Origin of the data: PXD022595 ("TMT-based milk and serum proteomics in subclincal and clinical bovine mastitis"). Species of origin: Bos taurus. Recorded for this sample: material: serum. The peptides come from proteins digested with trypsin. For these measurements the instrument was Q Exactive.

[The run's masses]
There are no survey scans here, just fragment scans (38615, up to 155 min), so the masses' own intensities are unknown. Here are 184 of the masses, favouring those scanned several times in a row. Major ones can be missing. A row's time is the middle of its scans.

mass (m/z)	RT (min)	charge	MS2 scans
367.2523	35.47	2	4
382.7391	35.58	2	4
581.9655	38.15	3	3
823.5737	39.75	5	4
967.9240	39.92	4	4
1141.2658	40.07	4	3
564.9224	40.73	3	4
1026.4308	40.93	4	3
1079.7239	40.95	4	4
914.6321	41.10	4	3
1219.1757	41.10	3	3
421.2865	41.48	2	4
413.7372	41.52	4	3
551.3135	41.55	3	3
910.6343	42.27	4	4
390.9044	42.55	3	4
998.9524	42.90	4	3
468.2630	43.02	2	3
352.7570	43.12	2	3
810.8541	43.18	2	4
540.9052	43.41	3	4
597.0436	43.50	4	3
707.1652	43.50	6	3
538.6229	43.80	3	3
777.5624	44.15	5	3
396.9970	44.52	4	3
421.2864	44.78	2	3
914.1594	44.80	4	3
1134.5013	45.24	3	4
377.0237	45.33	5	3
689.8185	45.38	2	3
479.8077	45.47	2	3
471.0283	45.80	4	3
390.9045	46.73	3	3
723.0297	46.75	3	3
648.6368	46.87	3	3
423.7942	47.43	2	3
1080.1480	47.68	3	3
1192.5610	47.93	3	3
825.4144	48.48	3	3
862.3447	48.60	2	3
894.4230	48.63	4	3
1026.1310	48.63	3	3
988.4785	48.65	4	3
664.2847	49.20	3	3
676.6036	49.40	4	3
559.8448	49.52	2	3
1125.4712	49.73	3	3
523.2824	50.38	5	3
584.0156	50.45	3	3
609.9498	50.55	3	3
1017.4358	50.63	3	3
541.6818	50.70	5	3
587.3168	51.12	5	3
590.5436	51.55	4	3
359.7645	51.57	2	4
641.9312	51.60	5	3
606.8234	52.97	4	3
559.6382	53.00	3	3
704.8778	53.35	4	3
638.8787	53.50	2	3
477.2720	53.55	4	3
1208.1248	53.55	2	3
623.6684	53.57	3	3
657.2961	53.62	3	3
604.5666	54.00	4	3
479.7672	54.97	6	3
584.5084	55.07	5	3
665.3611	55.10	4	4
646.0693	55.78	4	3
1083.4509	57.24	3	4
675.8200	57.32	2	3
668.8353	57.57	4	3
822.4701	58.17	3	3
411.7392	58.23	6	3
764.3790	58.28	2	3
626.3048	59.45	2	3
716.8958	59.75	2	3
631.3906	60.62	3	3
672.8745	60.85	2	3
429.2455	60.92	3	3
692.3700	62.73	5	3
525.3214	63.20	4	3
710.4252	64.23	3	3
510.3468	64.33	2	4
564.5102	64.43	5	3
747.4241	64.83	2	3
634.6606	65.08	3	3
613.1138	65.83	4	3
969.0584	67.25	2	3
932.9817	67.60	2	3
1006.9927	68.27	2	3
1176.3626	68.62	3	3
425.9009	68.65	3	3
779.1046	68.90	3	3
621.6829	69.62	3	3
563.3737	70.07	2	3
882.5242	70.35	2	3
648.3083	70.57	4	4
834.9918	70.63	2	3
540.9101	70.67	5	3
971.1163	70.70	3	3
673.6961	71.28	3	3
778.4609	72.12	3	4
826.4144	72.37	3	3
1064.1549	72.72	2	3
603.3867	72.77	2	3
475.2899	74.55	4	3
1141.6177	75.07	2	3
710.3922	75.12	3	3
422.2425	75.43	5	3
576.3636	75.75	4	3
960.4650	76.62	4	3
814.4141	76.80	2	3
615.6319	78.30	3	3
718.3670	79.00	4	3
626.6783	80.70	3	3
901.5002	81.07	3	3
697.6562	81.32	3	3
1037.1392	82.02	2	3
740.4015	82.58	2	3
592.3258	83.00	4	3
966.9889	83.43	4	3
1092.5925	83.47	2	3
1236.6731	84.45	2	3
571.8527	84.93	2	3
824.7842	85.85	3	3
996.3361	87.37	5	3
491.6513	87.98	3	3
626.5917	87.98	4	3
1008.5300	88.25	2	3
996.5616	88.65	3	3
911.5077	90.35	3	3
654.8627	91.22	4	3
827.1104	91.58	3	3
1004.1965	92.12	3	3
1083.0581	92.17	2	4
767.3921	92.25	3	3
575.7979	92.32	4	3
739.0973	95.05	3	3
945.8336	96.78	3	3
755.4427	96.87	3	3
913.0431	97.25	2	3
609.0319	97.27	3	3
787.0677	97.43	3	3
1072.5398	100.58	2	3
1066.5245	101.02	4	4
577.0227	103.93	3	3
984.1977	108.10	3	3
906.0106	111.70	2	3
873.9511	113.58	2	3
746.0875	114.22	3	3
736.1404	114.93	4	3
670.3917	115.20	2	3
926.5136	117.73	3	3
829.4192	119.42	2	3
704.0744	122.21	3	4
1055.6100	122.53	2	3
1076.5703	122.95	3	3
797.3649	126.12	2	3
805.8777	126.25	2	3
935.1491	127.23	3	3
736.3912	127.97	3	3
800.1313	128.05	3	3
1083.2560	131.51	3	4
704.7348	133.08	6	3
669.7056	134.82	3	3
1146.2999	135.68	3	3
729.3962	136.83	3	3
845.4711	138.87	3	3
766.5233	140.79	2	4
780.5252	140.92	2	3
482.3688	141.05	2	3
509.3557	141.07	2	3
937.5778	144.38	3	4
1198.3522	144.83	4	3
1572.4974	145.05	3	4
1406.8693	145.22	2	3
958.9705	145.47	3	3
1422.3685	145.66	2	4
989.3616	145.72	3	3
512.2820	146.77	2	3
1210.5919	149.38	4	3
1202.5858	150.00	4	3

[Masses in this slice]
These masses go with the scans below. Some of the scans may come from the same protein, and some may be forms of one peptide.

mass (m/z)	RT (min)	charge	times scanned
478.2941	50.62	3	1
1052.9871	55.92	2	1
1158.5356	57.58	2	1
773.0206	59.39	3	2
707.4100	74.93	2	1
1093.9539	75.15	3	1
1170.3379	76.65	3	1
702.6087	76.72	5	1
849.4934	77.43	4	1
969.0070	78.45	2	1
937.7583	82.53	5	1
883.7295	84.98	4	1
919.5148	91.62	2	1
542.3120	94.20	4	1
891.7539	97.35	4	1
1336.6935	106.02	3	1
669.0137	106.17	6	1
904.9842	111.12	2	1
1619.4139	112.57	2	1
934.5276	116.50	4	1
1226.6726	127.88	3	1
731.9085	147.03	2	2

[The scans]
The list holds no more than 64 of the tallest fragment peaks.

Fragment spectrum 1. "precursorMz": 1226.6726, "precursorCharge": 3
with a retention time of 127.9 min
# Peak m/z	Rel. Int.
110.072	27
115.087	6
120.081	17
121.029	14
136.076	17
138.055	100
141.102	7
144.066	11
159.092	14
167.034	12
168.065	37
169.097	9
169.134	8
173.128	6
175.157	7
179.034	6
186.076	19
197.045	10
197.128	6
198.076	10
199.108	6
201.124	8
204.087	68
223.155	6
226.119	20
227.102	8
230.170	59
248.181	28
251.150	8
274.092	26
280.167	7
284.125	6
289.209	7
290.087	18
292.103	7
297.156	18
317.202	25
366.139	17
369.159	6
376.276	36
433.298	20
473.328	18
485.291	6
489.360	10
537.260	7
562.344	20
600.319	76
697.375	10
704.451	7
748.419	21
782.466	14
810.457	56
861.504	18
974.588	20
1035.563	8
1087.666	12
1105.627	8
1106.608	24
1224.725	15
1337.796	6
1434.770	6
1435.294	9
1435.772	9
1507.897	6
What each peak is: {"y1": 376.28, "y2": 433.30, "y3": 562.34, "y4": 748.42, "y5": 861.50, "y6": 974.59, "y7": 1087.67, "y8": 1224.73, "y9": 1337.80, "y11": 1507.90, "y24++": 1434.77, "b1": 317.20, "b3": 485.29, "b4": 600.32, "b5": 697.38, "b6": 810.46, "b8": 1035.56, "b9": 1106.61, "a1": 289.21, "a6": 782.47, "internal PAD": 284.13, "internal PQA": 297.16, "imm H": 110.07, "imm Y": 136.08, "imm W": 159.09, "cleaved tag": 230.17}
Suggested sequence: (tmt)-SPADPIPQAPAMSIETTAYGLLHLLLWEGK(tmt)
Reliability: 0.99
Protein: Complement C4 (C4, P01030)

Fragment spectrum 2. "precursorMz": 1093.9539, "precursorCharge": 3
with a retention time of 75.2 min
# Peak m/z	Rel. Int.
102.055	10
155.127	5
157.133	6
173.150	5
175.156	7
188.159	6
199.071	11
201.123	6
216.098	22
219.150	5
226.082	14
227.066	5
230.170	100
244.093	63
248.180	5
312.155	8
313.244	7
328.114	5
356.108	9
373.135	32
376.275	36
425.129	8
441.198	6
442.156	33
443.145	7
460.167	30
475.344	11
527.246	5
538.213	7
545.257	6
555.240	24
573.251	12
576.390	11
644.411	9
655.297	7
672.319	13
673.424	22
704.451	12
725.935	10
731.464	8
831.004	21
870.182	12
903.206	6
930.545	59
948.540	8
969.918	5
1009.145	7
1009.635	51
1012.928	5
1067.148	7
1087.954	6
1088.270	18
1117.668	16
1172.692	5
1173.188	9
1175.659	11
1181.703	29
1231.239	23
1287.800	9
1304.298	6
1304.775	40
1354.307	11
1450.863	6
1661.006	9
What each peak is: {"y1": 376.28, "y2": 475.34, "y3": 576.39, "y4": 704.45, "y6": 930.55, "y7": 1287.80, "y7++": 644.41, "y8": 1450.86, "y8++": 725.94, "y10": 1661.01, "y10++": 831.00, "y11++": 1009.64, "y12++": 1067.15, "y13++": 1117.67, "y14++": 1181.70, "y15++": 1231.24, "y16++": 1304.78, "y17++": 1354.31, "y20+++": 1012.93, "b2": 244.09, "b3": 373.14, "b4": 460.17, "b5": 573.25, "b6": 672.32, "b16++": 1175.66, "y14-H2O++": 1172.69, "y14-NH3++": 1173.19, "b2-H2O": 226.08, "b2-NH3": 227.07, "b3-NH3": 356.11, "b4-H2O": 442.16, "b4-NH3": 443.15, "b5-H2O": 555.24, "b6-NH3": 655.30, "a2": 216.10, "a5": 545.26, "prec-H2O+++": 1087.95, "prec-NH3+++": 1088.27, "internal SL": 201.12, "internal K(tmt)PIY": 731.46, "imm E": 102.06, "cleaved tag": 230.17}
Suggested sequence: NEESLVFVQTDK(tmt)PIYK(tmt)PEQTVK(tmt)
Reliability: 0.99
Protein: Alpha-2-macroglobulin (A2M, Q7SIH1)

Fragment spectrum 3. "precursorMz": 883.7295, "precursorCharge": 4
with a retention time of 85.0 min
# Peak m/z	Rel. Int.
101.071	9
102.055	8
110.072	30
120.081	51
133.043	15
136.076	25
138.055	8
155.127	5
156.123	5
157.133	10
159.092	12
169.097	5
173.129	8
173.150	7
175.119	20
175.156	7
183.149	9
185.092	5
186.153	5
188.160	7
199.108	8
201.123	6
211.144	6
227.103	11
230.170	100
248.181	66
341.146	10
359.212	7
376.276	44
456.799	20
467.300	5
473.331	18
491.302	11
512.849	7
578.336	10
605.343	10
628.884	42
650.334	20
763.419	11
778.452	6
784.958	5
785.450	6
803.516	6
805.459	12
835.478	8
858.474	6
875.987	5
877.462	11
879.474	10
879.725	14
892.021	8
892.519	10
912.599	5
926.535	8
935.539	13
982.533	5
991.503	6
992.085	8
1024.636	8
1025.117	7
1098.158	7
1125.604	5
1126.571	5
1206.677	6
What each peak is: {"y1": 175.12, "y9++": 803.52, "y14++": 1098.16, "y16++": 1206.68, "b4": 650.33, "b5": 763.42, "b6": 877.46, "b7": 991.50, "prec-NH3++++": 879.47, "imm Q": 101.07, "imm E": 102.06, "imm F": 120.08, "imm C(cam)": 133.04, "cleaved tag": 230.17, "prec-NH3++++ isotope": 879.73}
Suggested sequence: (tmt)-FSGELNNEGC(cam)FSQQVNTK(tmt)IFQLK(tmt)R
Reliability: 0.90
Protein: Alpha-2-macroglobulin (A2M, Q7SIH1)

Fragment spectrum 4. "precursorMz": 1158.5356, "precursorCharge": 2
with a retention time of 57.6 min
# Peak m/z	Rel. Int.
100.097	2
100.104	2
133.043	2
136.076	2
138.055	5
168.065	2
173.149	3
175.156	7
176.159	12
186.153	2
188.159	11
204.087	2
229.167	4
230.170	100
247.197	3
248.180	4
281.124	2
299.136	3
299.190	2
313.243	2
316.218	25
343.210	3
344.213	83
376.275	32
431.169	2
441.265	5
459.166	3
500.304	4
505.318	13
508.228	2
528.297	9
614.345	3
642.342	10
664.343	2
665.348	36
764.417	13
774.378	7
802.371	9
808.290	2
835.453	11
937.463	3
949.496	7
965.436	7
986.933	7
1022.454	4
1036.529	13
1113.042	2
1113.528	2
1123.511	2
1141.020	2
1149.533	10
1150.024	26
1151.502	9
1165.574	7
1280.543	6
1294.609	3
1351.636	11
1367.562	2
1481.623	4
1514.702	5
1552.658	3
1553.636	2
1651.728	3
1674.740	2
What each peak is: {"y1": 376.28, "y2": 505.32, "y3": 665.35, "y4": 764.42, "y5": 835.45, "y6": 949.50, "y7": 1036.53, "y8": 1165.57, "y9": 1294.61, "y10": 1351.64, "y11": 1514.70, "y12": 1674.74, "y15++": 986.93, "b1": 344.21, "b2": 441.27, "b3": 528.30, "b4": 642.34, "b5": 802.37, "b6": 965.44, "b7": 1022.45, "b8": 1151.50, "b9": 1280.54, "b10": 1367.56, "b11": 1481.62, "b12": 1552.66, "b13": 1651.73, "a1": 316.22, "a3": 500.30, "a4": 614.35, "a5": 774.38, "a8": 1123.51, "prec-H2O++": 1149.53, "prec-NH3++": 1150.02, "internal PSN-H2O": 281.12, "internal PSN": 299.14, "internal PSNC(cam)": 459.17, "imm C(cam)": 133.04, "imm Y": 136.08, "cleaved tag": 230.17}
Suggested sequence: (tmt)-NPSNC(cam)YGEESNAVC(cam)EK(tmt)
Reliability: 0.99
Protein: Alpha-2-macroglobulin (A2M, Q7SIH1)

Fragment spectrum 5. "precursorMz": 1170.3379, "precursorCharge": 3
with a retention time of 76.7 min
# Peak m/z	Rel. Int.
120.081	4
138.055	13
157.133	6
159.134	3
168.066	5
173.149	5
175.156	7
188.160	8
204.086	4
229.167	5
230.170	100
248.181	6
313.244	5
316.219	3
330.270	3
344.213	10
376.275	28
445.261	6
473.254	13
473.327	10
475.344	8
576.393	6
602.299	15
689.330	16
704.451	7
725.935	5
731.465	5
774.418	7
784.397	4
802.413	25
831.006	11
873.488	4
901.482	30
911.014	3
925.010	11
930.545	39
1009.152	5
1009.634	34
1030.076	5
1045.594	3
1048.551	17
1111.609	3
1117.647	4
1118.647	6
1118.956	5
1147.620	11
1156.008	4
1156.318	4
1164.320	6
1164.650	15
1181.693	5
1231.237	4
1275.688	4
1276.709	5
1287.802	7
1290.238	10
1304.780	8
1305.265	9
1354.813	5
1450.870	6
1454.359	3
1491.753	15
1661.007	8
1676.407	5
Against scan 2, this peptide measures about 229.15 Da heavier. The peaks in common include scan 2's y8, y8++, y10, y10++, y11++, y14++, y15++ and y16++. Moved by the same mass: that scan's b2 to 473.25, b3 to 602.30, b4 to 689.33, b5 to 802.41, b6 to 901.48.
What each peak is: {"y1": 376.28, "y2": 475.34, "y3": 576.39, "y4": 704.45, "y6": 930.55, "y7": 1287.80, "y8": 1450.87, "y8++": 725.94, "y10": 1661.01, "y10++": 831.01, "y11++": 1009.63, "y14++": 1181.69, "y15++": 1231.24, "y16++": 1304.78, "y19++": 1454.36, "b1": 344.21, "b2": 473.25, "b3": 602.30, "b4": 689.33, "b5": 802.41, "b6": 901.48, "b7": 1048.55, "b8": 1147.62, "b9": 1275.69, "b11": 1491.75, "b12++": 925.01, "b14++": 1030.08, "b15++": 1111.61, "b16++": 1290.24, "b5-H2O": 784.40, "a1": 316.22, "a2": 445.26, "a5": 774.42, "a6": 873.49, "internal K(tmt)PIY": 731.47, "imm F": 120.08, "cleaved tag": 230.17}
Suggested sequence: (tmt)-NEESLVFVQTDK(tmt)PIYK(tmt)PEQTVK(tmt)
Reliability: 0.99
Protein: Alpha-2-macroglobulin (A2M, Q7SIH1)

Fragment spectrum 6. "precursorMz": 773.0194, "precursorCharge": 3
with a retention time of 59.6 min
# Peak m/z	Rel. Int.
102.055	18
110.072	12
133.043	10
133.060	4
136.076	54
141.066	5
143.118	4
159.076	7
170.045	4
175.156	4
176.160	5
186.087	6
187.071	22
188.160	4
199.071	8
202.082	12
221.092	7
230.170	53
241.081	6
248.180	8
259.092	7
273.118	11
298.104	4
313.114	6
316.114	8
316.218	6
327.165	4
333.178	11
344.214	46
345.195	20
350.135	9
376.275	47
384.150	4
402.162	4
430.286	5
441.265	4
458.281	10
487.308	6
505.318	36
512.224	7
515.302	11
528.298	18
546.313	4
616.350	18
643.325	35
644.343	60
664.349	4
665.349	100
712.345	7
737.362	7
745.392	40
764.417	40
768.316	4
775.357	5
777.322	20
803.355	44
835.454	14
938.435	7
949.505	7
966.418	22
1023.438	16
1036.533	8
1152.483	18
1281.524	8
Against scan 4, the neutral mass is about 0.98 Da heavier. The peaks in common include that scan's b3, y1, y2, y3, y4, y5, y6 and y7. Moved by the same mass: scan 4's b4 to 643.33, b5 to 803.36, b6 to 966.42, b7 to 1023.44, b8 to 1152.48.
What each peak is: {"y1": 376.28, "y2": 505.32, "y3": 665.35, "y3++": 333.18, "y4": 764.42, "y5": 835.45, "y6": 949.51, "y7": 1036.53, "b1": 344.21, "b2": 441.27, "b3": 528.30, "b4": 643.33, "b5": 803.36, "b6": 966.42, "b7": 1023.44, "b8": 1152.48, "b9": 1281.52, "y2-H2O": 487.31, "a1": 316.22, "a5": 775.36, "internal GE-CO": 159.08, "internal NA": 186.09, "internal GE": 187.07, "internal SN": 202.08, "internal YG": 221.09, "internal EE-H2O": 241.08, "internal EE": 259.09, "internal SNA": 273.12, "internal GEE-H2O": 298.10, "internal GEE": 316.11, "internal YGE": 350.14, "internal ESNA": 402.16, "imm E": 102.06, "imm C(cam)": 133.04, "imm Y": 136.08, "cleaved tag": 230.17}
Suggested sequence: (tmt)-NPSN(deam)C(cam)YGEESNAVC(cam)EK(tmt)
Reliability: 0.99
Protein: Alpha-2-macroglobulin (A2M, Q7SIH1)

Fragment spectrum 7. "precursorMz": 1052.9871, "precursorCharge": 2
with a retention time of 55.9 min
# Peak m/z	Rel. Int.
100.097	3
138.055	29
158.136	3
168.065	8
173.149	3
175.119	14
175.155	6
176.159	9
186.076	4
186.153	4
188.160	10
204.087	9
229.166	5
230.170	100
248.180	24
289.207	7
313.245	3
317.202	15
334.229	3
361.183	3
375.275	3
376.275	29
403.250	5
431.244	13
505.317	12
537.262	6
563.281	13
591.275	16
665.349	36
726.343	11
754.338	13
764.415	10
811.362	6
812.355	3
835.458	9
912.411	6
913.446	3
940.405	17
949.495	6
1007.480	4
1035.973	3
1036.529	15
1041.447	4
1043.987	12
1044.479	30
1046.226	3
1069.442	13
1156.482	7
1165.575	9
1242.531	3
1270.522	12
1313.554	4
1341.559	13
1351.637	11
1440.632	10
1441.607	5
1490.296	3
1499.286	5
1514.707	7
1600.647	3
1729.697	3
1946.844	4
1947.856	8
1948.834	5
Against scan 4, the neutral mass is about 211.10 Da lighter. Shared peaks include that scan's y3, y4, y5, y6, y7, y8, y10 and y11. Moved by the same mass: that scan's b3 to 317.20 (b1 here), b4 to 431.24 (b2 here), b5 to 591.28 (b3 here), b6 to 754.34 (b4 here), b7 to 811.36 (b5 here).
What each peak is: {"y1": 376.28, "y2": 505.32, "y3": 665.35, "y4": 764.42, "y5": 835.46, "y6": 949.50, "y7": 1036.53, "y8": 1165.58, "y10": 1351.64, "y11": 1514.71, "b1": 317.20, "b2": 431.24, "b3": 591.28, "b4": 754.34, "b5": 811.36, "b6": 940.41, "b7": 1069.44, "b8": 1156.48, "b9": 1270.52, "b10": 1341.56, "b11": 1440.63, "b12": 1600.65, "b13": 1729.70, "a1": 289.21, "a2": 403.25, "a3": 563.28, "a4": 726.34, "a6": 912.41, "a7": 1041.45, "a9": 1242.53, "a10": 1313.55, "prec-H2O++": 1043.99, "prec-NH3++": 1044.48, "cleaved tag": 230.17}
Suggested sequence: (tmt)-SNC(cam)YGEESNAVC(cam)EK(tmt)
Reliability: 0.99
Protein: Alpha-2-macroglobulin (A2M, Q7SIH1)

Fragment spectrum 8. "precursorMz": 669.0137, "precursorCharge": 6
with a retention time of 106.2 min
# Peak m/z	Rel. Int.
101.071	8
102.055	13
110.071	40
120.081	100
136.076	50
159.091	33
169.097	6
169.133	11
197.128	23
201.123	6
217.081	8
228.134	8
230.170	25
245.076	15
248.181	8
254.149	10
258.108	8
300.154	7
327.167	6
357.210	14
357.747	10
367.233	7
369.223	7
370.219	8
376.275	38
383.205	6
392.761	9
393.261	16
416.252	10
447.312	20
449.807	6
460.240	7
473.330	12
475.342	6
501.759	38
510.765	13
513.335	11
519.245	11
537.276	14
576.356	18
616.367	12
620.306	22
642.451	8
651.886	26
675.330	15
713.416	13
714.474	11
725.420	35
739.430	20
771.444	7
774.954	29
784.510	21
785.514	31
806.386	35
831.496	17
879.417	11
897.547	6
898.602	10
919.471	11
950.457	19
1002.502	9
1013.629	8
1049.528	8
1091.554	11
What each peak is: {"y1": 376.28, "y2": 513.34, "y4": 739.43, "y4++": 370.22, "b2": 519.25, "b4": 675.33, "b6": 879.42, "b7": 950.46, "b8": 1049.53, "internal GAV": 228.13, "internal PVG": 254.15, "internal PASA": 327.17, "internal PVGL": 367.23, "imm Q": 101.07, "imm E": 102.06, "imm H": 110.07, "imm F": 120.08, "imm Y": 136.08, "cleaved tag": 230.17}
Suggested sequence: (tmt)-EC(cam)VGFGAVQEVPVGLVQPASAILYDYYN(deam)PEHK(tmt)
Reliability: 0.40
Other contenders: (tmt)-EC(cam)VGFGAVQEVPVGLVQPASAILYDYYNPEHK(tmt) isolated at M+1 [0.25]; (tmt)-EC(cam)VGFGAVQ(deam)EVPVGLVQPASAILYDYYNPEHK(tmt) [0.10]; (tmt)-EC(cam)VGFGAVQEVPVGLVQ(deam)PASAILYDYYNPEHK(tmt) [0.10]
A deamidated peptide is hard to tell from a heavier isotope of the unmodified one.
Protein: Complement C4 (C4, P01030)

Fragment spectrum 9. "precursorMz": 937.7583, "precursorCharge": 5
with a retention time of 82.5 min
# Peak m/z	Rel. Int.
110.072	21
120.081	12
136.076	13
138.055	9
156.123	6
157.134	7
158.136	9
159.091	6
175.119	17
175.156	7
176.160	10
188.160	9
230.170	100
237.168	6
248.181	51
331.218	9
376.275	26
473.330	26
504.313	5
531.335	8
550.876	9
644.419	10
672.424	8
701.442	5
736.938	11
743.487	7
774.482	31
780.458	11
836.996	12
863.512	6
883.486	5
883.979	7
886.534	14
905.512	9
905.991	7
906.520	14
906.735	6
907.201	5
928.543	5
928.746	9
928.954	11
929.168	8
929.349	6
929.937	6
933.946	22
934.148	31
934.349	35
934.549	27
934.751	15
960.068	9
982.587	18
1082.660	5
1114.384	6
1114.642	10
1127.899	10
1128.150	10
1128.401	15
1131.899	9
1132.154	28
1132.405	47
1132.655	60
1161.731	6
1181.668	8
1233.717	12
What each peak is: {"y1": 175.12, "y6++": 504.31, "y8": 1233.72, "y12++": 982.59, "y13+++": 774.48, "b1": 331.22, "b3": 531.34, "b4": 644.42, "b5": 743.49, "b6++": 550.88, "b8++": 672.42, "b9++": 736.94, "b10++": 780.46, "b11++": 837.00, "b12++": 886.53, "b13++": 960.07, "b17++": 1181.67, "b18+++": 907.20, "prec-NH3^5": 933.95, "imm F": 120.08, "imm Y": 136.08, "cleaved tag": 230.17, "prec-NH3^5 isotope": 934.15, "prec-NH3^5 2nd isotope": 934.35, "prec-NH3^5 3rd isotope": 934.55}
Suggested sequence: (tmt)-TTVLVK(tmt)NEESLVFVQTDK(tmt)PIYK(tmt)PEQTVK(tmt)FR isolated at M+2
Reliability: 0.98
Protein: Alpha-2-macroglobulin (A2M, Q7SIH1)

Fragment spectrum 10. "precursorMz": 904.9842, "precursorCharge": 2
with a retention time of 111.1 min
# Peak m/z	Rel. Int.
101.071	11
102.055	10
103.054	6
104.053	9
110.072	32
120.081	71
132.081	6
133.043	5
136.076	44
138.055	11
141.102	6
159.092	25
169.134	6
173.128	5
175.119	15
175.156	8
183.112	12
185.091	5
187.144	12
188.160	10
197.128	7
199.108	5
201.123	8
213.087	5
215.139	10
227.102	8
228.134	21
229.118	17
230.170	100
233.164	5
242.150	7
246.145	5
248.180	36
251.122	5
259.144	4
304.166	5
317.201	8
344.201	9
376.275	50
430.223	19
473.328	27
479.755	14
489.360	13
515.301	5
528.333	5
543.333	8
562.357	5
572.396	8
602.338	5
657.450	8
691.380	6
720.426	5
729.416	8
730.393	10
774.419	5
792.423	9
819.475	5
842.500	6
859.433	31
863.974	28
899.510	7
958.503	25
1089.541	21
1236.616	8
What each peak is: {"y2": 246.15, "y6": 720.43, "b1": 317.20, "b3": 515.30, "b4": 602.34, "b5": 730.39, "b6": 859.43, "b7": 958.50, "b8": 1089.54, "b9": 1236.62, "y2-H2O": 228.13, "y2-NH3": 229.12, "imm Q": 101.07, "imm E": 102.06, "imm M": 104.05, "imm F": 120.08, "cleaved tag": 230.17}
Suggested sequence: (tmt)-SPTSQEVMFLTIQV
Reliability: 0.99
Protein: Alpha-2-macroglobulin (A2M, Q7SIH1)

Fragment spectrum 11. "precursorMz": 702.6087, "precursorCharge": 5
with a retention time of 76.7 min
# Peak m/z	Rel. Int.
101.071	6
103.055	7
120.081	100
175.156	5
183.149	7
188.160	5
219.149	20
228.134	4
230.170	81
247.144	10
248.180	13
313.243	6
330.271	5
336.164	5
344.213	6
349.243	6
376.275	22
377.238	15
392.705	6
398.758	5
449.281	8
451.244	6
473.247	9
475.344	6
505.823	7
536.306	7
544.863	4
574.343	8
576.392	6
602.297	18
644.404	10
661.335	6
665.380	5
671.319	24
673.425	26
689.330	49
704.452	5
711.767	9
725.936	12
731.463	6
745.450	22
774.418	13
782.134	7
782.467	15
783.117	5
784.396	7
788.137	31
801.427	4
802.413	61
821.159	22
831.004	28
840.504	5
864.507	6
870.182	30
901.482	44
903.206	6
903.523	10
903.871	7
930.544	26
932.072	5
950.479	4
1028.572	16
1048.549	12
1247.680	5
Same neutral mass as scan 5, in a different charge state and at about the same time. The peaks in common include scan 5's b7, y1, y2, y3, y4, y6, y8++ and y10++.
What each peak is: {"y1": 376.28, "y2": 475.34, "y3": 576.39, "y4": 704.45, "y6": 930.54, "y7++": 644.40, "y8++": 725.94, "y10++": 831.00, "y11+++": 673.43, "y12+++": 711.77, "y13+++": 745.45, "y14+++": 788.14, "y15+++": 821.16, "y16+++": 870.18, "y17+++": 903.21, "b1": 344.21, "b3": 602.30, "b4": 689.33, "b5": 802.41, "b6": 901.48, "b7": 1048.55, "b4-H2O": 671.32, "b5-H2O": 784.40, "a4": 661.34, "a5": 774.42, "internal VF-CO": 219.15, "internal VQ": 228.13, "internal VF": 247.14, "internal TDK(tmt)": 574.34, "internal K(tmt)PIY": 731.46, "imm Q": 101.07, "imm F": 120.08, "cleaved tag": 230.17}
Suggested sequence: (tmt)-NEESLVFVQTDK(tmt)PIYK(tmt)PEQTVK(tmt)
Reliability: 0.99
Protein: Alpha-2-macroglobulin (A2M, Q7SIH1)

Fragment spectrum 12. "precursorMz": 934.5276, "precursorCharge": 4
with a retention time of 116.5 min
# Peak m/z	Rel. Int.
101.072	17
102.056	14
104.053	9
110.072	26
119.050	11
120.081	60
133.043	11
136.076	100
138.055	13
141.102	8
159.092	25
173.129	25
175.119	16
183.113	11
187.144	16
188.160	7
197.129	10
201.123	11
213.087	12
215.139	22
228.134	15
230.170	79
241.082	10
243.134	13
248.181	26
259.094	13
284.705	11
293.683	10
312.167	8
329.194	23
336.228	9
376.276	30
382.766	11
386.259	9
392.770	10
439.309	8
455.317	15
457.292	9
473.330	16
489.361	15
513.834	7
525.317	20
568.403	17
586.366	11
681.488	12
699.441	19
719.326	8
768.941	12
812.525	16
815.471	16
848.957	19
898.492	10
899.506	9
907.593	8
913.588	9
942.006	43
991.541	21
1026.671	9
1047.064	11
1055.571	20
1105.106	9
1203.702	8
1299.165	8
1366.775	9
What each peak is: {"y1": 175.12, "y3": 329.19, "y5": 525.32, "y9": 1203.70, "y10": 1366.78, "y12++": 768.94, "y13++": 848.96, "y14++": 898.49, "y15++": 942.01, "y16++": 991.54, "y17++": 1055.57, "y18++": 1105.11, "b3++": 293.68, "b4": 699.44, "b5": 812.53, "b6++": 457.29, "b7++": 513.83, "y3-NH3": 312.17, "y17-NH3++": 1047.06, "internal PK(tmt)I": 568.40, "internal PK(tmt)II": 681.49, "imm Q": 101.07, "imm E": 102.06, "imm M": 104.05, "imm C(cam)": 133.04, "imm Y": 136.08, "cleaved tag": 230.17}
Suggested sequence: MPK(tmt)IITILEEEVQVSVC(cam)GLYTYGK(tmt)PVPGR
Reliability: 0.99
Protein: Alpha-2-macroglobulin (A2M, Q7SIH1)

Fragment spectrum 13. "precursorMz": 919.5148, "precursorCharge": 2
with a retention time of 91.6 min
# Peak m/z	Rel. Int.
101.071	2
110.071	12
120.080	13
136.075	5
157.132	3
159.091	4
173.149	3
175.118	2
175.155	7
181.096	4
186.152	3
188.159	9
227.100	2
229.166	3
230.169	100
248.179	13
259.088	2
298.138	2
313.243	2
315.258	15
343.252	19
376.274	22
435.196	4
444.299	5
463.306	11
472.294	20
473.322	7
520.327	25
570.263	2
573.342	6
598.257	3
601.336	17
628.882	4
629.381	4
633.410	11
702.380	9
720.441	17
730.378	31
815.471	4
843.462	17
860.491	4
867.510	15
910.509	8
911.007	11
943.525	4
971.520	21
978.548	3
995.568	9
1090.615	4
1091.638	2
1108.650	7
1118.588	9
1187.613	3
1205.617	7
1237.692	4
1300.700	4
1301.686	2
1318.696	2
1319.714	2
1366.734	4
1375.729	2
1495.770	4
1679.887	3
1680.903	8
What each peak is: {"y1": 376.27, "y2": 463.31, "y3": 520.33, "y4": 633.41, "y5": 720.44, "y6": 867.51, "y7": 995.57, "y8": 1108.65, "y9": 1237.69, "y10": 1366.73, "y11": 1495.77, "b1": 343.25, "b2": 472.29, "b3": 601.34, "b4": 730.38, "b5": 843.46, "b6": 971.52, "b7": 1118.59, "b8": 1205.62, "b9": 1318.70, "b10": 1375.73, "y7-NH3": 978.55, "b8-H2O": 1187.61, "b9-H2O": 1300.70, "b9-NH3": 1301.69, "a1": 315.26, "a2": 444.30, "a3": 573.34, "a4": 702.38, "a5": 815.47, "a6": 943.53, "prec-H2O++": 910.51, "prec-NH3++": 911.01, "imm Q": 101.07, "imm F": 120.08, "cleaved tag": 230.17}
Suggested sequence: (tmt)-LEEELQFSLGSK(tmt)
Reliability: 0.99
Protein: Complement C4 (C4, P01030)

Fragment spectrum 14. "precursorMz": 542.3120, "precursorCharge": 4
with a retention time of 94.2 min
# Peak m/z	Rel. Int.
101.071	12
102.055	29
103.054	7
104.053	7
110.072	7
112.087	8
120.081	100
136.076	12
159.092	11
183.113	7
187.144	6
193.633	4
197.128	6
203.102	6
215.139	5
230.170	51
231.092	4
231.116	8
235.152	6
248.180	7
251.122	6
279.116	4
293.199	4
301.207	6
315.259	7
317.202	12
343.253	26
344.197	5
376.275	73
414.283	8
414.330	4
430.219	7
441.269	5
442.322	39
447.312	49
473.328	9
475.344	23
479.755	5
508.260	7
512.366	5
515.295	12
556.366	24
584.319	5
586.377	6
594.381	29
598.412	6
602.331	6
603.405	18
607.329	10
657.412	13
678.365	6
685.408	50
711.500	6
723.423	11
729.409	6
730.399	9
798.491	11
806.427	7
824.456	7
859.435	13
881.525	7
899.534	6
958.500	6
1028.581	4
Relative to scan 10, the neutral mass is about 357.27 Da heavier. The peaks in common include that scan's b1, b3, b4, b5, b6 and b7. Moved by the same mass: scan 10's y2 to 603.41 (y3 here).
What each peak is: {"y1": 376.28, "y2": 475.34, "y3": 603.41, "b1": 317.20, "b3": 515.30, "b4": 602.33, "b5": 730.40, "b6": 859.44, "b7": 958.50, "y3-NH3": 586.38, "b4-H2O": 584.32, "imm Q": 101.07, "imm E": 102.06, "imm M": 104.05, "imm F": 120.08, "cleaved tag": 230.17}
Suggested sequence: (tmt)-SPTSQEVMFLTIQVK(tmt)
Reliability: 0.99
Protein: Alpha-2-macroglobulin (A2M, Q7SIH1)

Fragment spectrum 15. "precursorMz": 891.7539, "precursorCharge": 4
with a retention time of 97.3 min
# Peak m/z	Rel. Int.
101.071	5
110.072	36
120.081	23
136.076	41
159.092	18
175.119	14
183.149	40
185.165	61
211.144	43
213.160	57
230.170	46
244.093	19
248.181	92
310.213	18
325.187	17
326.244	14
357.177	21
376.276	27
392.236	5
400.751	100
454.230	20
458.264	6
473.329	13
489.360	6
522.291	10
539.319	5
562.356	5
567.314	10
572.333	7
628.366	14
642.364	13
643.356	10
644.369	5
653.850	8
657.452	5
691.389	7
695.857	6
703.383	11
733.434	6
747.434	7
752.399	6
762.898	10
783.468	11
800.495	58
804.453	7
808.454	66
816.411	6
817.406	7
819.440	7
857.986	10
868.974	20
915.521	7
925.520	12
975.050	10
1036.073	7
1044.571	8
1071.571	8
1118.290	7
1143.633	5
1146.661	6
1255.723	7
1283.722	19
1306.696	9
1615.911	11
What each peak is: {"y1": 175.12, "y5": 800.50, "y5++": 400.75, "y6": 915.52, "y6++": 458.26, "y7": 1044.57, "y8": 1143.63, "y9": 1306.70, "y9++": 653.85, "y10++": 703.38, "y12": 1615.91, "y12++": 808.45, "y13++": 857.99, "y13+++": 572.33, "y16++": 1036.07, "b8": 1146.66, "b9": 1283.72, "b9++": 642.36, "b11++": 747.43, "b12++": 804.45, "b13++": 868.97, "b14++": 925.52, "b15++": 975.05, "y5-NH3": 783.47, "y5-NH3++": 392.24, "a9": 1255.72, "internal PL-CO": 183.15, "internal VL-CO": 185.17, "internal PL": 211.14, "internal VL": 213.16, "internal NE": 244.09, "internal LVP": 310.21, "internal PLN": 325.19, "internal VLL": 326.24, "internal LNE": 357.18, "internal PLNE": 454.23, "internal PLNEL": 567.31, "imm H": 110.07, "imm F": 120.08, "imm Y": 136.08, "cleaved tag": 230.17}
Suggested sequence: (tmt)-IVLLDESFHPLNELVPLVYVEDPK(tmt)GNR
Reliability: 0.99
Protein: Alpha-2-macroglobulin (A2M, Q7SIH1)

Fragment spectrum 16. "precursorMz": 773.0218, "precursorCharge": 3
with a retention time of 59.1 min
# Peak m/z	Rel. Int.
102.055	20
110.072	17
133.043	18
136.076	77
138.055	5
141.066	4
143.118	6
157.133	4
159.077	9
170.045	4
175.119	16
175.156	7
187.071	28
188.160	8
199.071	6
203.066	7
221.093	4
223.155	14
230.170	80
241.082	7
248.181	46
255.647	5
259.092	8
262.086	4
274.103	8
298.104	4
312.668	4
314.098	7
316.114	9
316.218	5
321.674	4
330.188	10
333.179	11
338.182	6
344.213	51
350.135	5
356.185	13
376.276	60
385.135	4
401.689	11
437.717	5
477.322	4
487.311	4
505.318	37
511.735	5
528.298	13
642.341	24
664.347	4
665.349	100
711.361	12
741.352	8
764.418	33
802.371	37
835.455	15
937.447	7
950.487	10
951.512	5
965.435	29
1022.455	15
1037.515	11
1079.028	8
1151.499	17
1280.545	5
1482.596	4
The same precursor as scan 6. A modification may sit on another residue here, which would move the fragments between the two sites. Shared peaks include scan 6's b1, b3, y1, y2, y3, y3++, y4 and y5.
What each peak is: {"y1": 376.28, "y2": 505.32, "y3": 665.35, "y3++": 333.18, "y4": 764.42, "y5": 835.46, "y6": 950.49, "y7": 1037.52, "b1": 344.21, "b3": 528.30, "b4": 642.34, "b5": 802.37, "b6": 965.44, "b7": 1022.46, "b8": 1151.50, "b9": 1280.55, "b11": 1482.60, "y2-H2O": 487.31, "a1": 316.22, "internal GE-CO": 159.08, "internal GE": 187.07, "internal SN(deam)": 203.07, "internal YG": 221.09, "internal EE-H2O": 241.08, "internal EE": 259.09, "internal SN(deam)A": 274.10, "internal GEE-H2O": 298.10, "internal GEE": 316.11, "internal YGE": 350.14, "imm E": 102.06, "imm C(cam)": 133.04, "imm Y": 136.08, "cleaved tag": 230.17}
Suggested sequence: (tmt)-NPSNC(cam)YGEESN(deam)AVC(cam)EK(tmt)
Reliability: 0.99
Protein: Alpha-2-macroglobulin (A2M, Q7SIH1)

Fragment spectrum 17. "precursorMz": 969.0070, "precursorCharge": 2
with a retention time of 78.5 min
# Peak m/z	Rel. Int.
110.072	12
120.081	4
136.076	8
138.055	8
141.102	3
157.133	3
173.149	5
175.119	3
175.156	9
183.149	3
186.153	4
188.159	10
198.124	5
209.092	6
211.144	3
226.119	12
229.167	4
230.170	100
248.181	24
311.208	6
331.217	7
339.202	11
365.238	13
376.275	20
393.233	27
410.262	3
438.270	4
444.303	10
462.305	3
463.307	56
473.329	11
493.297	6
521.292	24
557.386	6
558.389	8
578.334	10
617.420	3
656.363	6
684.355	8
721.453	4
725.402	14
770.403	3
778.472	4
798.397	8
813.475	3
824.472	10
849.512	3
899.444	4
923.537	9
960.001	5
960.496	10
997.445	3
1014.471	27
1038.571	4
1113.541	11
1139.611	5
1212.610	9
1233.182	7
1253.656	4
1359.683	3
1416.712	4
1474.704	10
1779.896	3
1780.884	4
What each peak is: {"y1": 376.28, "y2": 463.31, "y3": 578.33, "y4": 725.40, "y5": 824.47, "y6": 923.54, "y7": 1038.57, "y8": 1139.61, "y9": 1253.66, "y10": 1416.71, "b1": 393.23, "b2": 521.29, "b3": 684.36, "b4": 798.40, "b5": 899.44, "b6": 1014.47, "b7": 1113.54, "b8": 1212.61, "b9": 1359.68, "b10": 1474.70, "b6-NH3": 997.45, "a1": 365.24, "a2": 493.30, "a3": 656.36, "a4": 770.40, "prec-H2O++": 960.00, "prec-NH3++": 960.50, "imm F": 120.08, "imm Y": 136.08, "cleaved tag": 230.17}
Suggested sequence: (tmt)-YQYNTDVVFDSK(tmt)
Reliability: 0.99
Protein: Pantetheinase (VNN1, Q58CQ9)

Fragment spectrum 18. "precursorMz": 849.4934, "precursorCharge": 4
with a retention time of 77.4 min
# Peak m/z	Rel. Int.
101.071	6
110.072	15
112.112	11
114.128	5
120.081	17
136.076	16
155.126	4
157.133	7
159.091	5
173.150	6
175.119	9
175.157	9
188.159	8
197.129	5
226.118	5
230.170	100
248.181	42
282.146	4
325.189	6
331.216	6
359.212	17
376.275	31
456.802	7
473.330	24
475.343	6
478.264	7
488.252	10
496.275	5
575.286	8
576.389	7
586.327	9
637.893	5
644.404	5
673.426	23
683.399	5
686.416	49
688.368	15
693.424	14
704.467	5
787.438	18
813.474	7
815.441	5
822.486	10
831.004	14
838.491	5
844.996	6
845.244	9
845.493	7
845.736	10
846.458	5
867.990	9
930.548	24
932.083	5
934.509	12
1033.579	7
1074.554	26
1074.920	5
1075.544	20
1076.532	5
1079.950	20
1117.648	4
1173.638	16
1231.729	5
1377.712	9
Compared with scan 5, the neutral mass is about 114.05 Da lighter. Recurring here: scan 5's y1, y2, y3, y6 and y10++. Shifted by that mass: scan 5's b2 to 359.21 (b1 here), b3 to 488.25 (b2 here), b4 to 575.29 (b3 here), b5 to 688.37 (b4 here), b6 to 787.44 (b5 here).
What each peak is: {"y1": 376.28, "y2": 475.34, "y3": 576.39, "y6": 930.55, "y7++": 644.40, "y10++": 831.00, "y11+++": 673.43, "b1": 359.21, "b2": 488.25, "b3": 575.29, "b4": 688.37, "b5": 787.44, "b6": 934.51, "b7": 1033.58, "b10": 1377.71, "b11++": 867.99, "b15+++": 822.49, "a1": 331.22, "prec-H2O++++": 845.00, "prec-NH3++++": 845.24, "imm Q": 101.07, "imm F": 120.08, "imm Y": 136.08, "cleaved tag": 230.17, "prec-NH3++++ isotope": 845.49, "prec-NH3++++ 2nd isotope": 845.74}
Suggested sequence: (tmt)-EESLVFVQTDK(tmt)PIYK(tmt)PEQTVK(tmt)
Reliability: 0.99
Protein: Alpha-2-macroglobulin (A2M, Q7SIH1)

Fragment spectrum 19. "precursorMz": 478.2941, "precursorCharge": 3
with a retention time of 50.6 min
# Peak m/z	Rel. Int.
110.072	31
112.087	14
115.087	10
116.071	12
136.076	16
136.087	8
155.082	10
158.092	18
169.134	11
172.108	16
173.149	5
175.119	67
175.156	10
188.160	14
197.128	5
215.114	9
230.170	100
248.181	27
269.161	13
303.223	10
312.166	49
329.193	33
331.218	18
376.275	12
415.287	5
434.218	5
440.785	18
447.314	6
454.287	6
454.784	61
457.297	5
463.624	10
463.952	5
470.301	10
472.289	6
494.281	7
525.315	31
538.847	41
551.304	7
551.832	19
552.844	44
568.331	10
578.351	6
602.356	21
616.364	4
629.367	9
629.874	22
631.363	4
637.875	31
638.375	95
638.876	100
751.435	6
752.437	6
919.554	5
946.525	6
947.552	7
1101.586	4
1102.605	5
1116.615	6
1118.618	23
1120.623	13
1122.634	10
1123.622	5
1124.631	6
Relative to scan 12, this peptide measures about 2302.22 Da lighter. The peaks in common include that scan's y1, y3 and y5.
What each peak is: {"y1": 175.12, "y3": 329.19, "y5": 525.32, "y7++": 470.30, "y8++": 551.83, "b1": 331.22, "b2": 494.28, "b3": 551.30, "b4++": 454.78, "b6++": 552.84, "y1-NH3": 158.09, "y2-NH3": 215.11, "y3-NH3": 312.17, "a1": 303.22, "prec-H2O+++": 472.29, "internal YGK(tmt)": 578.35, "imm R-NH3": 112.09, "imm Y": 136.08, "cleaved tag": 230.17}
Suggested sequence: (tmt)-TYGK(tmt)PVPGR
Reliability: 0.99
Protein: Alpha-2-macroglobulin (A2M, Q7SIH1)

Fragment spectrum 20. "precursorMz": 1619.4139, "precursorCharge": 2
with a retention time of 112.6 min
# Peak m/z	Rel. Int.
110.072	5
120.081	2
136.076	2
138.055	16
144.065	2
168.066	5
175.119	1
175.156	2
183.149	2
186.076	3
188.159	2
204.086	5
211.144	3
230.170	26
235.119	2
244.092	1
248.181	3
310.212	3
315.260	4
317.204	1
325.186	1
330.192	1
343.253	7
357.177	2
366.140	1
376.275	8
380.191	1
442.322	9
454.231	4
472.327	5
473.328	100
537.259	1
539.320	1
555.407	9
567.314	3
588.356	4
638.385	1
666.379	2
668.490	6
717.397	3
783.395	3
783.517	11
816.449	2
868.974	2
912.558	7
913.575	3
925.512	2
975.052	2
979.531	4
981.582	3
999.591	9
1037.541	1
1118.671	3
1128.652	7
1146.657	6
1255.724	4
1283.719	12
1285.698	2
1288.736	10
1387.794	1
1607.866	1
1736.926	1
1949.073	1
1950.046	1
What each peak is: {"y1": 376.28, "y2": 473.33, "y3": 588.36, "y4": 717.40, "y6": 979.53, "y9": 1288.74, "y10": 1387.79, "b1": 343.25, "b2": 442.32, "b3": 555.41, "b4": 668.49, "b5": 783.52, "b6": 912.56, "b7": 999.59, "b8": 1146.66, "b9": 1283.72, "b13": 1736.93, "b13++": 868.97, "b14++": 925.51, "b15++": 975.05, "b7-H2O": 981.58, "b8-H2O": 1128.65, "a1": 315.26, "a8": 1118.67, "a9": 1255.72, "internal PL-CO": 183.15, "internal PL": 211.14, "internal HP": 235.12, "internal NE": 244.09, "internal LVP": 310.21, "internal PLN": 325.19, "internal LNE": 357.18, "internal PLNE": 454.23, "internal PLNEL": 567.31, "internal PLNELV": 666.38, "imm H": 110.07, "imm F": 120.08, "imm Y": 136.08, "cleaved tag": 230.17}
Suggested sequence: (tmt)-IVLLDESFHPLNELVPLVYVEDPK(tmt) isolated at M+1
Reliability: 0.99
Protein: Alpha-2-macroglobulin (A2M, Q7SIH1)

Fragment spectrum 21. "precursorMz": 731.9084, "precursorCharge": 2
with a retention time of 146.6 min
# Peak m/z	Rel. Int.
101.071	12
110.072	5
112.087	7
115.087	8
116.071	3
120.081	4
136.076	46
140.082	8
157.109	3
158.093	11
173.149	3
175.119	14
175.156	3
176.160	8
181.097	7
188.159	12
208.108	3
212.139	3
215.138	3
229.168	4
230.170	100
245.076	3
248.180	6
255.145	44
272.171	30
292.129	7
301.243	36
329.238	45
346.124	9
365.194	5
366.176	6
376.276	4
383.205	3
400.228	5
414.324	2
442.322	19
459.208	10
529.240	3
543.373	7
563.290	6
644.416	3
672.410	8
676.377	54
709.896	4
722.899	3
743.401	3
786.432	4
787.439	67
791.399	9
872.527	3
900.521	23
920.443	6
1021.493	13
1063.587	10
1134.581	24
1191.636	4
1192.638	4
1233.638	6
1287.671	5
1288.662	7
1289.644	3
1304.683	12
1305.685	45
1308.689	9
What each peak is: {"y1": 175.12, "y2": 272.17, "y3": 400.23, "y4": 563.29, "y5": 676.38, "y6": 791.40, "y7": 920.44, "y8": 1021.49, "y9": 1134.58, "b1": 329.24, "b2": 442.32, "b3": 543.37, "b4": 672.41, "b5": 787.44, "b6": 900.52, "b7": 1063.59, "b8": 1191.64, "y1-H2O": 157.11, "y1-NH3": 158.09, "y2-NH3": 255.15, "y3-NH3": 383.21, "a1": 301.24, "a2": 414.32, "a4": 644.42, "a6": 872.53, "prec-H2O++": 722.90, "internal LT": 215.14, "internal ED": 245.08, "internal YQ": 292.13, "internal TED": 346.12, "internal LTED": 459.21, "imm Q": 101.07, "imm R-NH3": 112.09, "imm Y": 136.08, "cleaved tag": 230.17, "b8 isotope": 1192.64}
Suggested sequence: (tmt)-VLTEDIYQPR
Reliability: 0.99
Protein: a variant or close relative of Alpha-2-macroglobulin (A2M, Q7SIH1)

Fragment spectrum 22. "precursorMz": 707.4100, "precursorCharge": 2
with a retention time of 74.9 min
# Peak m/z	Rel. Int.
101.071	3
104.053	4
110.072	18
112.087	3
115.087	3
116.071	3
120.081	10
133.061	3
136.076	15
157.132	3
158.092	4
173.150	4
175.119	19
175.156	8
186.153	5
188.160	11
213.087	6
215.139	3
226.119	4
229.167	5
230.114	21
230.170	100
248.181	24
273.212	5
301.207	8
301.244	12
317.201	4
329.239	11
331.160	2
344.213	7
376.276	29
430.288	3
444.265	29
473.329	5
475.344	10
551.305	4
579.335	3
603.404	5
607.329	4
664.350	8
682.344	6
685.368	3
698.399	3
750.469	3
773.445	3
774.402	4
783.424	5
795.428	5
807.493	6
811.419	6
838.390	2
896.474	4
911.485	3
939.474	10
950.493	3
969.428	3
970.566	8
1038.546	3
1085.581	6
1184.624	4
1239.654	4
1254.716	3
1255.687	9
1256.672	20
What each peak is: {"y1": 376.28, "y2": 475.34, "y3": 603.40, "y4": 750.47, "y5": 807.49, "y7": 1085.58, "b1": 329.24, "b2": 444.27, "b3": 607.33, "b4": 664.35, "b5": 811.42, "b6": 939.47, "b7": 1038.55, "a1": 301.24, "a3": 579.34, "a5": 783.42, "a6": 911.49, "prec-H2O++": 698.40, "imm Q": 101.07, "imm F": 120.08, "imm Y": 136.08, "cleaved tag": 230.17}
Suggested sequence: (tmt)-VDYGFQVK(tmt)
Reliability: 0.99
Protein: Complement C4 (C4, P01030)

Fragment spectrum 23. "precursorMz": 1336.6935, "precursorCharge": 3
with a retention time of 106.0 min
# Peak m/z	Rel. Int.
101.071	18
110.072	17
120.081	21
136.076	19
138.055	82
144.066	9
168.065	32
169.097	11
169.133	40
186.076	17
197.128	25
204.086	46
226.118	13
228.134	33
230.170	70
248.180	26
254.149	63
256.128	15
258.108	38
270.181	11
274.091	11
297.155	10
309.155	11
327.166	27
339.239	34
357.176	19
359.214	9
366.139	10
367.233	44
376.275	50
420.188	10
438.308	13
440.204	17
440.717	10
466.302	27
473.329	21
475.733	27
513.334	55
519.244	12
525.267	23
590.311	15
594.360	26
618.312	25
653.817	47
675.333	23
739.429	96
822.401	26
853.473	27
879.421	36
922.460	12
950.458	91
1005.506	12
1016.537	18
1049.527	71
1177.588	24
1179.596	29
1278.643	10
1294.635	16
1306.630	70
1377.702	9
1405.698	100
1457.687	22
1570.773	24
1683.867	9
What each peak is: {"y1": 376.28, "y2": 513.33, "y4": 739.43, "y5": 853.47, "y6": 1016.54, "y7": 1179.60, "y8": 1294.64, "y9": 1457.69, "y10": 1570.77, "y11": 1683.87, "y15++": 1005.51, "b1": 359.21, "b2": 519.24, "b3": 618.31, "b4": 675.33, "b5": 822.40, "b6": 879.42, "b7": 950.46, "b8": 1049.53, "b9": 1177.59, "b10": 1306.63, "b11": 1405.70, "a7": 922.46, "a11": 1377.70, "internal PA": 169.10, "internal VP-CO": 169.13, "internal VP": 197.13, "internal QP": 226.12, "internal VQ": 228.13, "internal PVG": 254.15, "internal PAS": 256.13, "internal QE": 258.11, "internal VGL": 270.18, "internal QPA": 297.16, "internal PASA": 327.17, "internal VQE": 357.18, "internal PVGL": 367.23, "internal PVGLV": 466.30, "internal PVGLVQ": 594.36, "imm Q": 101.07, "imm H": 110.07, "imm F": 120.08, "imm Y": 136.08, "cleaved tag": 230.17}
Suggested sequence: (tmt)-EC(cam)VGFGAVQEVPVGLVQPASAILYDYYNPEHK(tmt)
Reliability: 0.99
Protein: Complement C4 (C4, P01030)

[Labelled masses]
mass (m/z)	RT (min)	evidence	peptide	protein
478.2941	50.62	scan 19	(tmt)-TYGK(tmt)PVPGR	A2M
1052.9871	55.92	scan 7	(tmt)-SNC(cam)YGEESNAVC(cam)EK(tmt)	A2M
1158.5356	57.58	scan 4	(tmt)-NPSNC(cam)YGEESNAVC(cam)EK(tmt)	A2M
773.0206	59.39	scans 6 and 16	(tmt)-NPSN(deam)C(cam)YGEESNAVC(cam)EK(tmt)	A2M
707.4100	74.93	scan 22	(tmt)-VDYGFQVK(tmt)	C4
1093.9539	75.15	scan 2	NEESLVFVQTDK(tmt)PIYK(tmt)PEQTVK(tmt)	A2M
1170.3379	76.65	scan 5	(tmt)-NEESLVFVQTDK(tmt)PIYK(tmt)PEQTVK(tmt)	A2M
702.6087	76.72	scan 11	(tmt)-NEESLVFVQTDK(tmt)PIYK(tmt)PEQTVK(tmt)	A2M
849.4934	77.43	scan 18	(tmt)-EESLVFVQTDK(tmt)PIYK(tmt)PEQTVK(tmt)	A2M
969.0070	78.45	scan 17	(tmt)-YQYNTDVVFDSK(tmt)	VNN1
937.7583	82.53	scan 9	(tmt)-TTVLVK(tmt)NEESLVFVQTDK(tmt)PIYK(tmt)PEQTVK(tmt)FR isolated at M+2	A2M
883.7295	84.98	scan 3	(tmt)-FSGELNNEGC(cam)FSQQVNTK(tmt)IFQLK(tmt)R	A2M
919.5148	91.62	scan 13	(tmt)-LEEELQFSLGSK(tmt)	C4
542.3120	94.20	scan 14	(tmt)-SPTSQEVMFLTIQVK(tmt)	A2M
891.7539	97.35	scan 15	(tmt)-IVLLDESFHPLNELVPLVYVEDPK(tmt)GNR	A2M
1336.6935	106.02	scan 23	(tmt)-EC(cam)VGFGAVQEVPVGLVQPASAILYDYYNPEHK(tmt)	C4
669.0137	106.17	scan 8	(tmt)-EC(cam)VGFGAVQEVPVGLVQPASAILYDYYN(deam)PEHK(tmt) (uncertain)	C4
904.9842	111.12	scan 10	(tmt)-SPTSQEVMFLTIQV	A2M
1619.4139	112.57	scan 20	(tmt)-IVLLDESFHPLNELVPLVYVEDPK(tmt) isolated at M+1	A2M
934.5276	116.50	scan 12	MPK(tmt)IITILEEEVQVSVC(cam)GLYTYGK(tmt)PVPGR	A2M
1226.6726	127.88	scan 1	(tmt)-SPADPIPQAPAMSIETTAYGLLHLLLWEGK(tmt)	C4
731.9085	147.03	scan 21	(tmt)-VLTEDIYQPR	a variant or close relative of A2M

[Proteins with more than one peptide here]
- Scans 1, 8, 13, 22 and 23: 4 peptides of Complement C4 (C4, P01030). These scans cover residues 1246-1275, 1351-1362, 1531-1562 and 1620-1627 of its 1741 residues.
- Scans 2, 3, 4, 5, 6, 7, 9, 10, 11, 12, 14, 15, 16, 18, 19, 20 and 21: 13 peptides of Alpha-2-macroglobulin (A2M, Q7SIH1) or of its close relatives.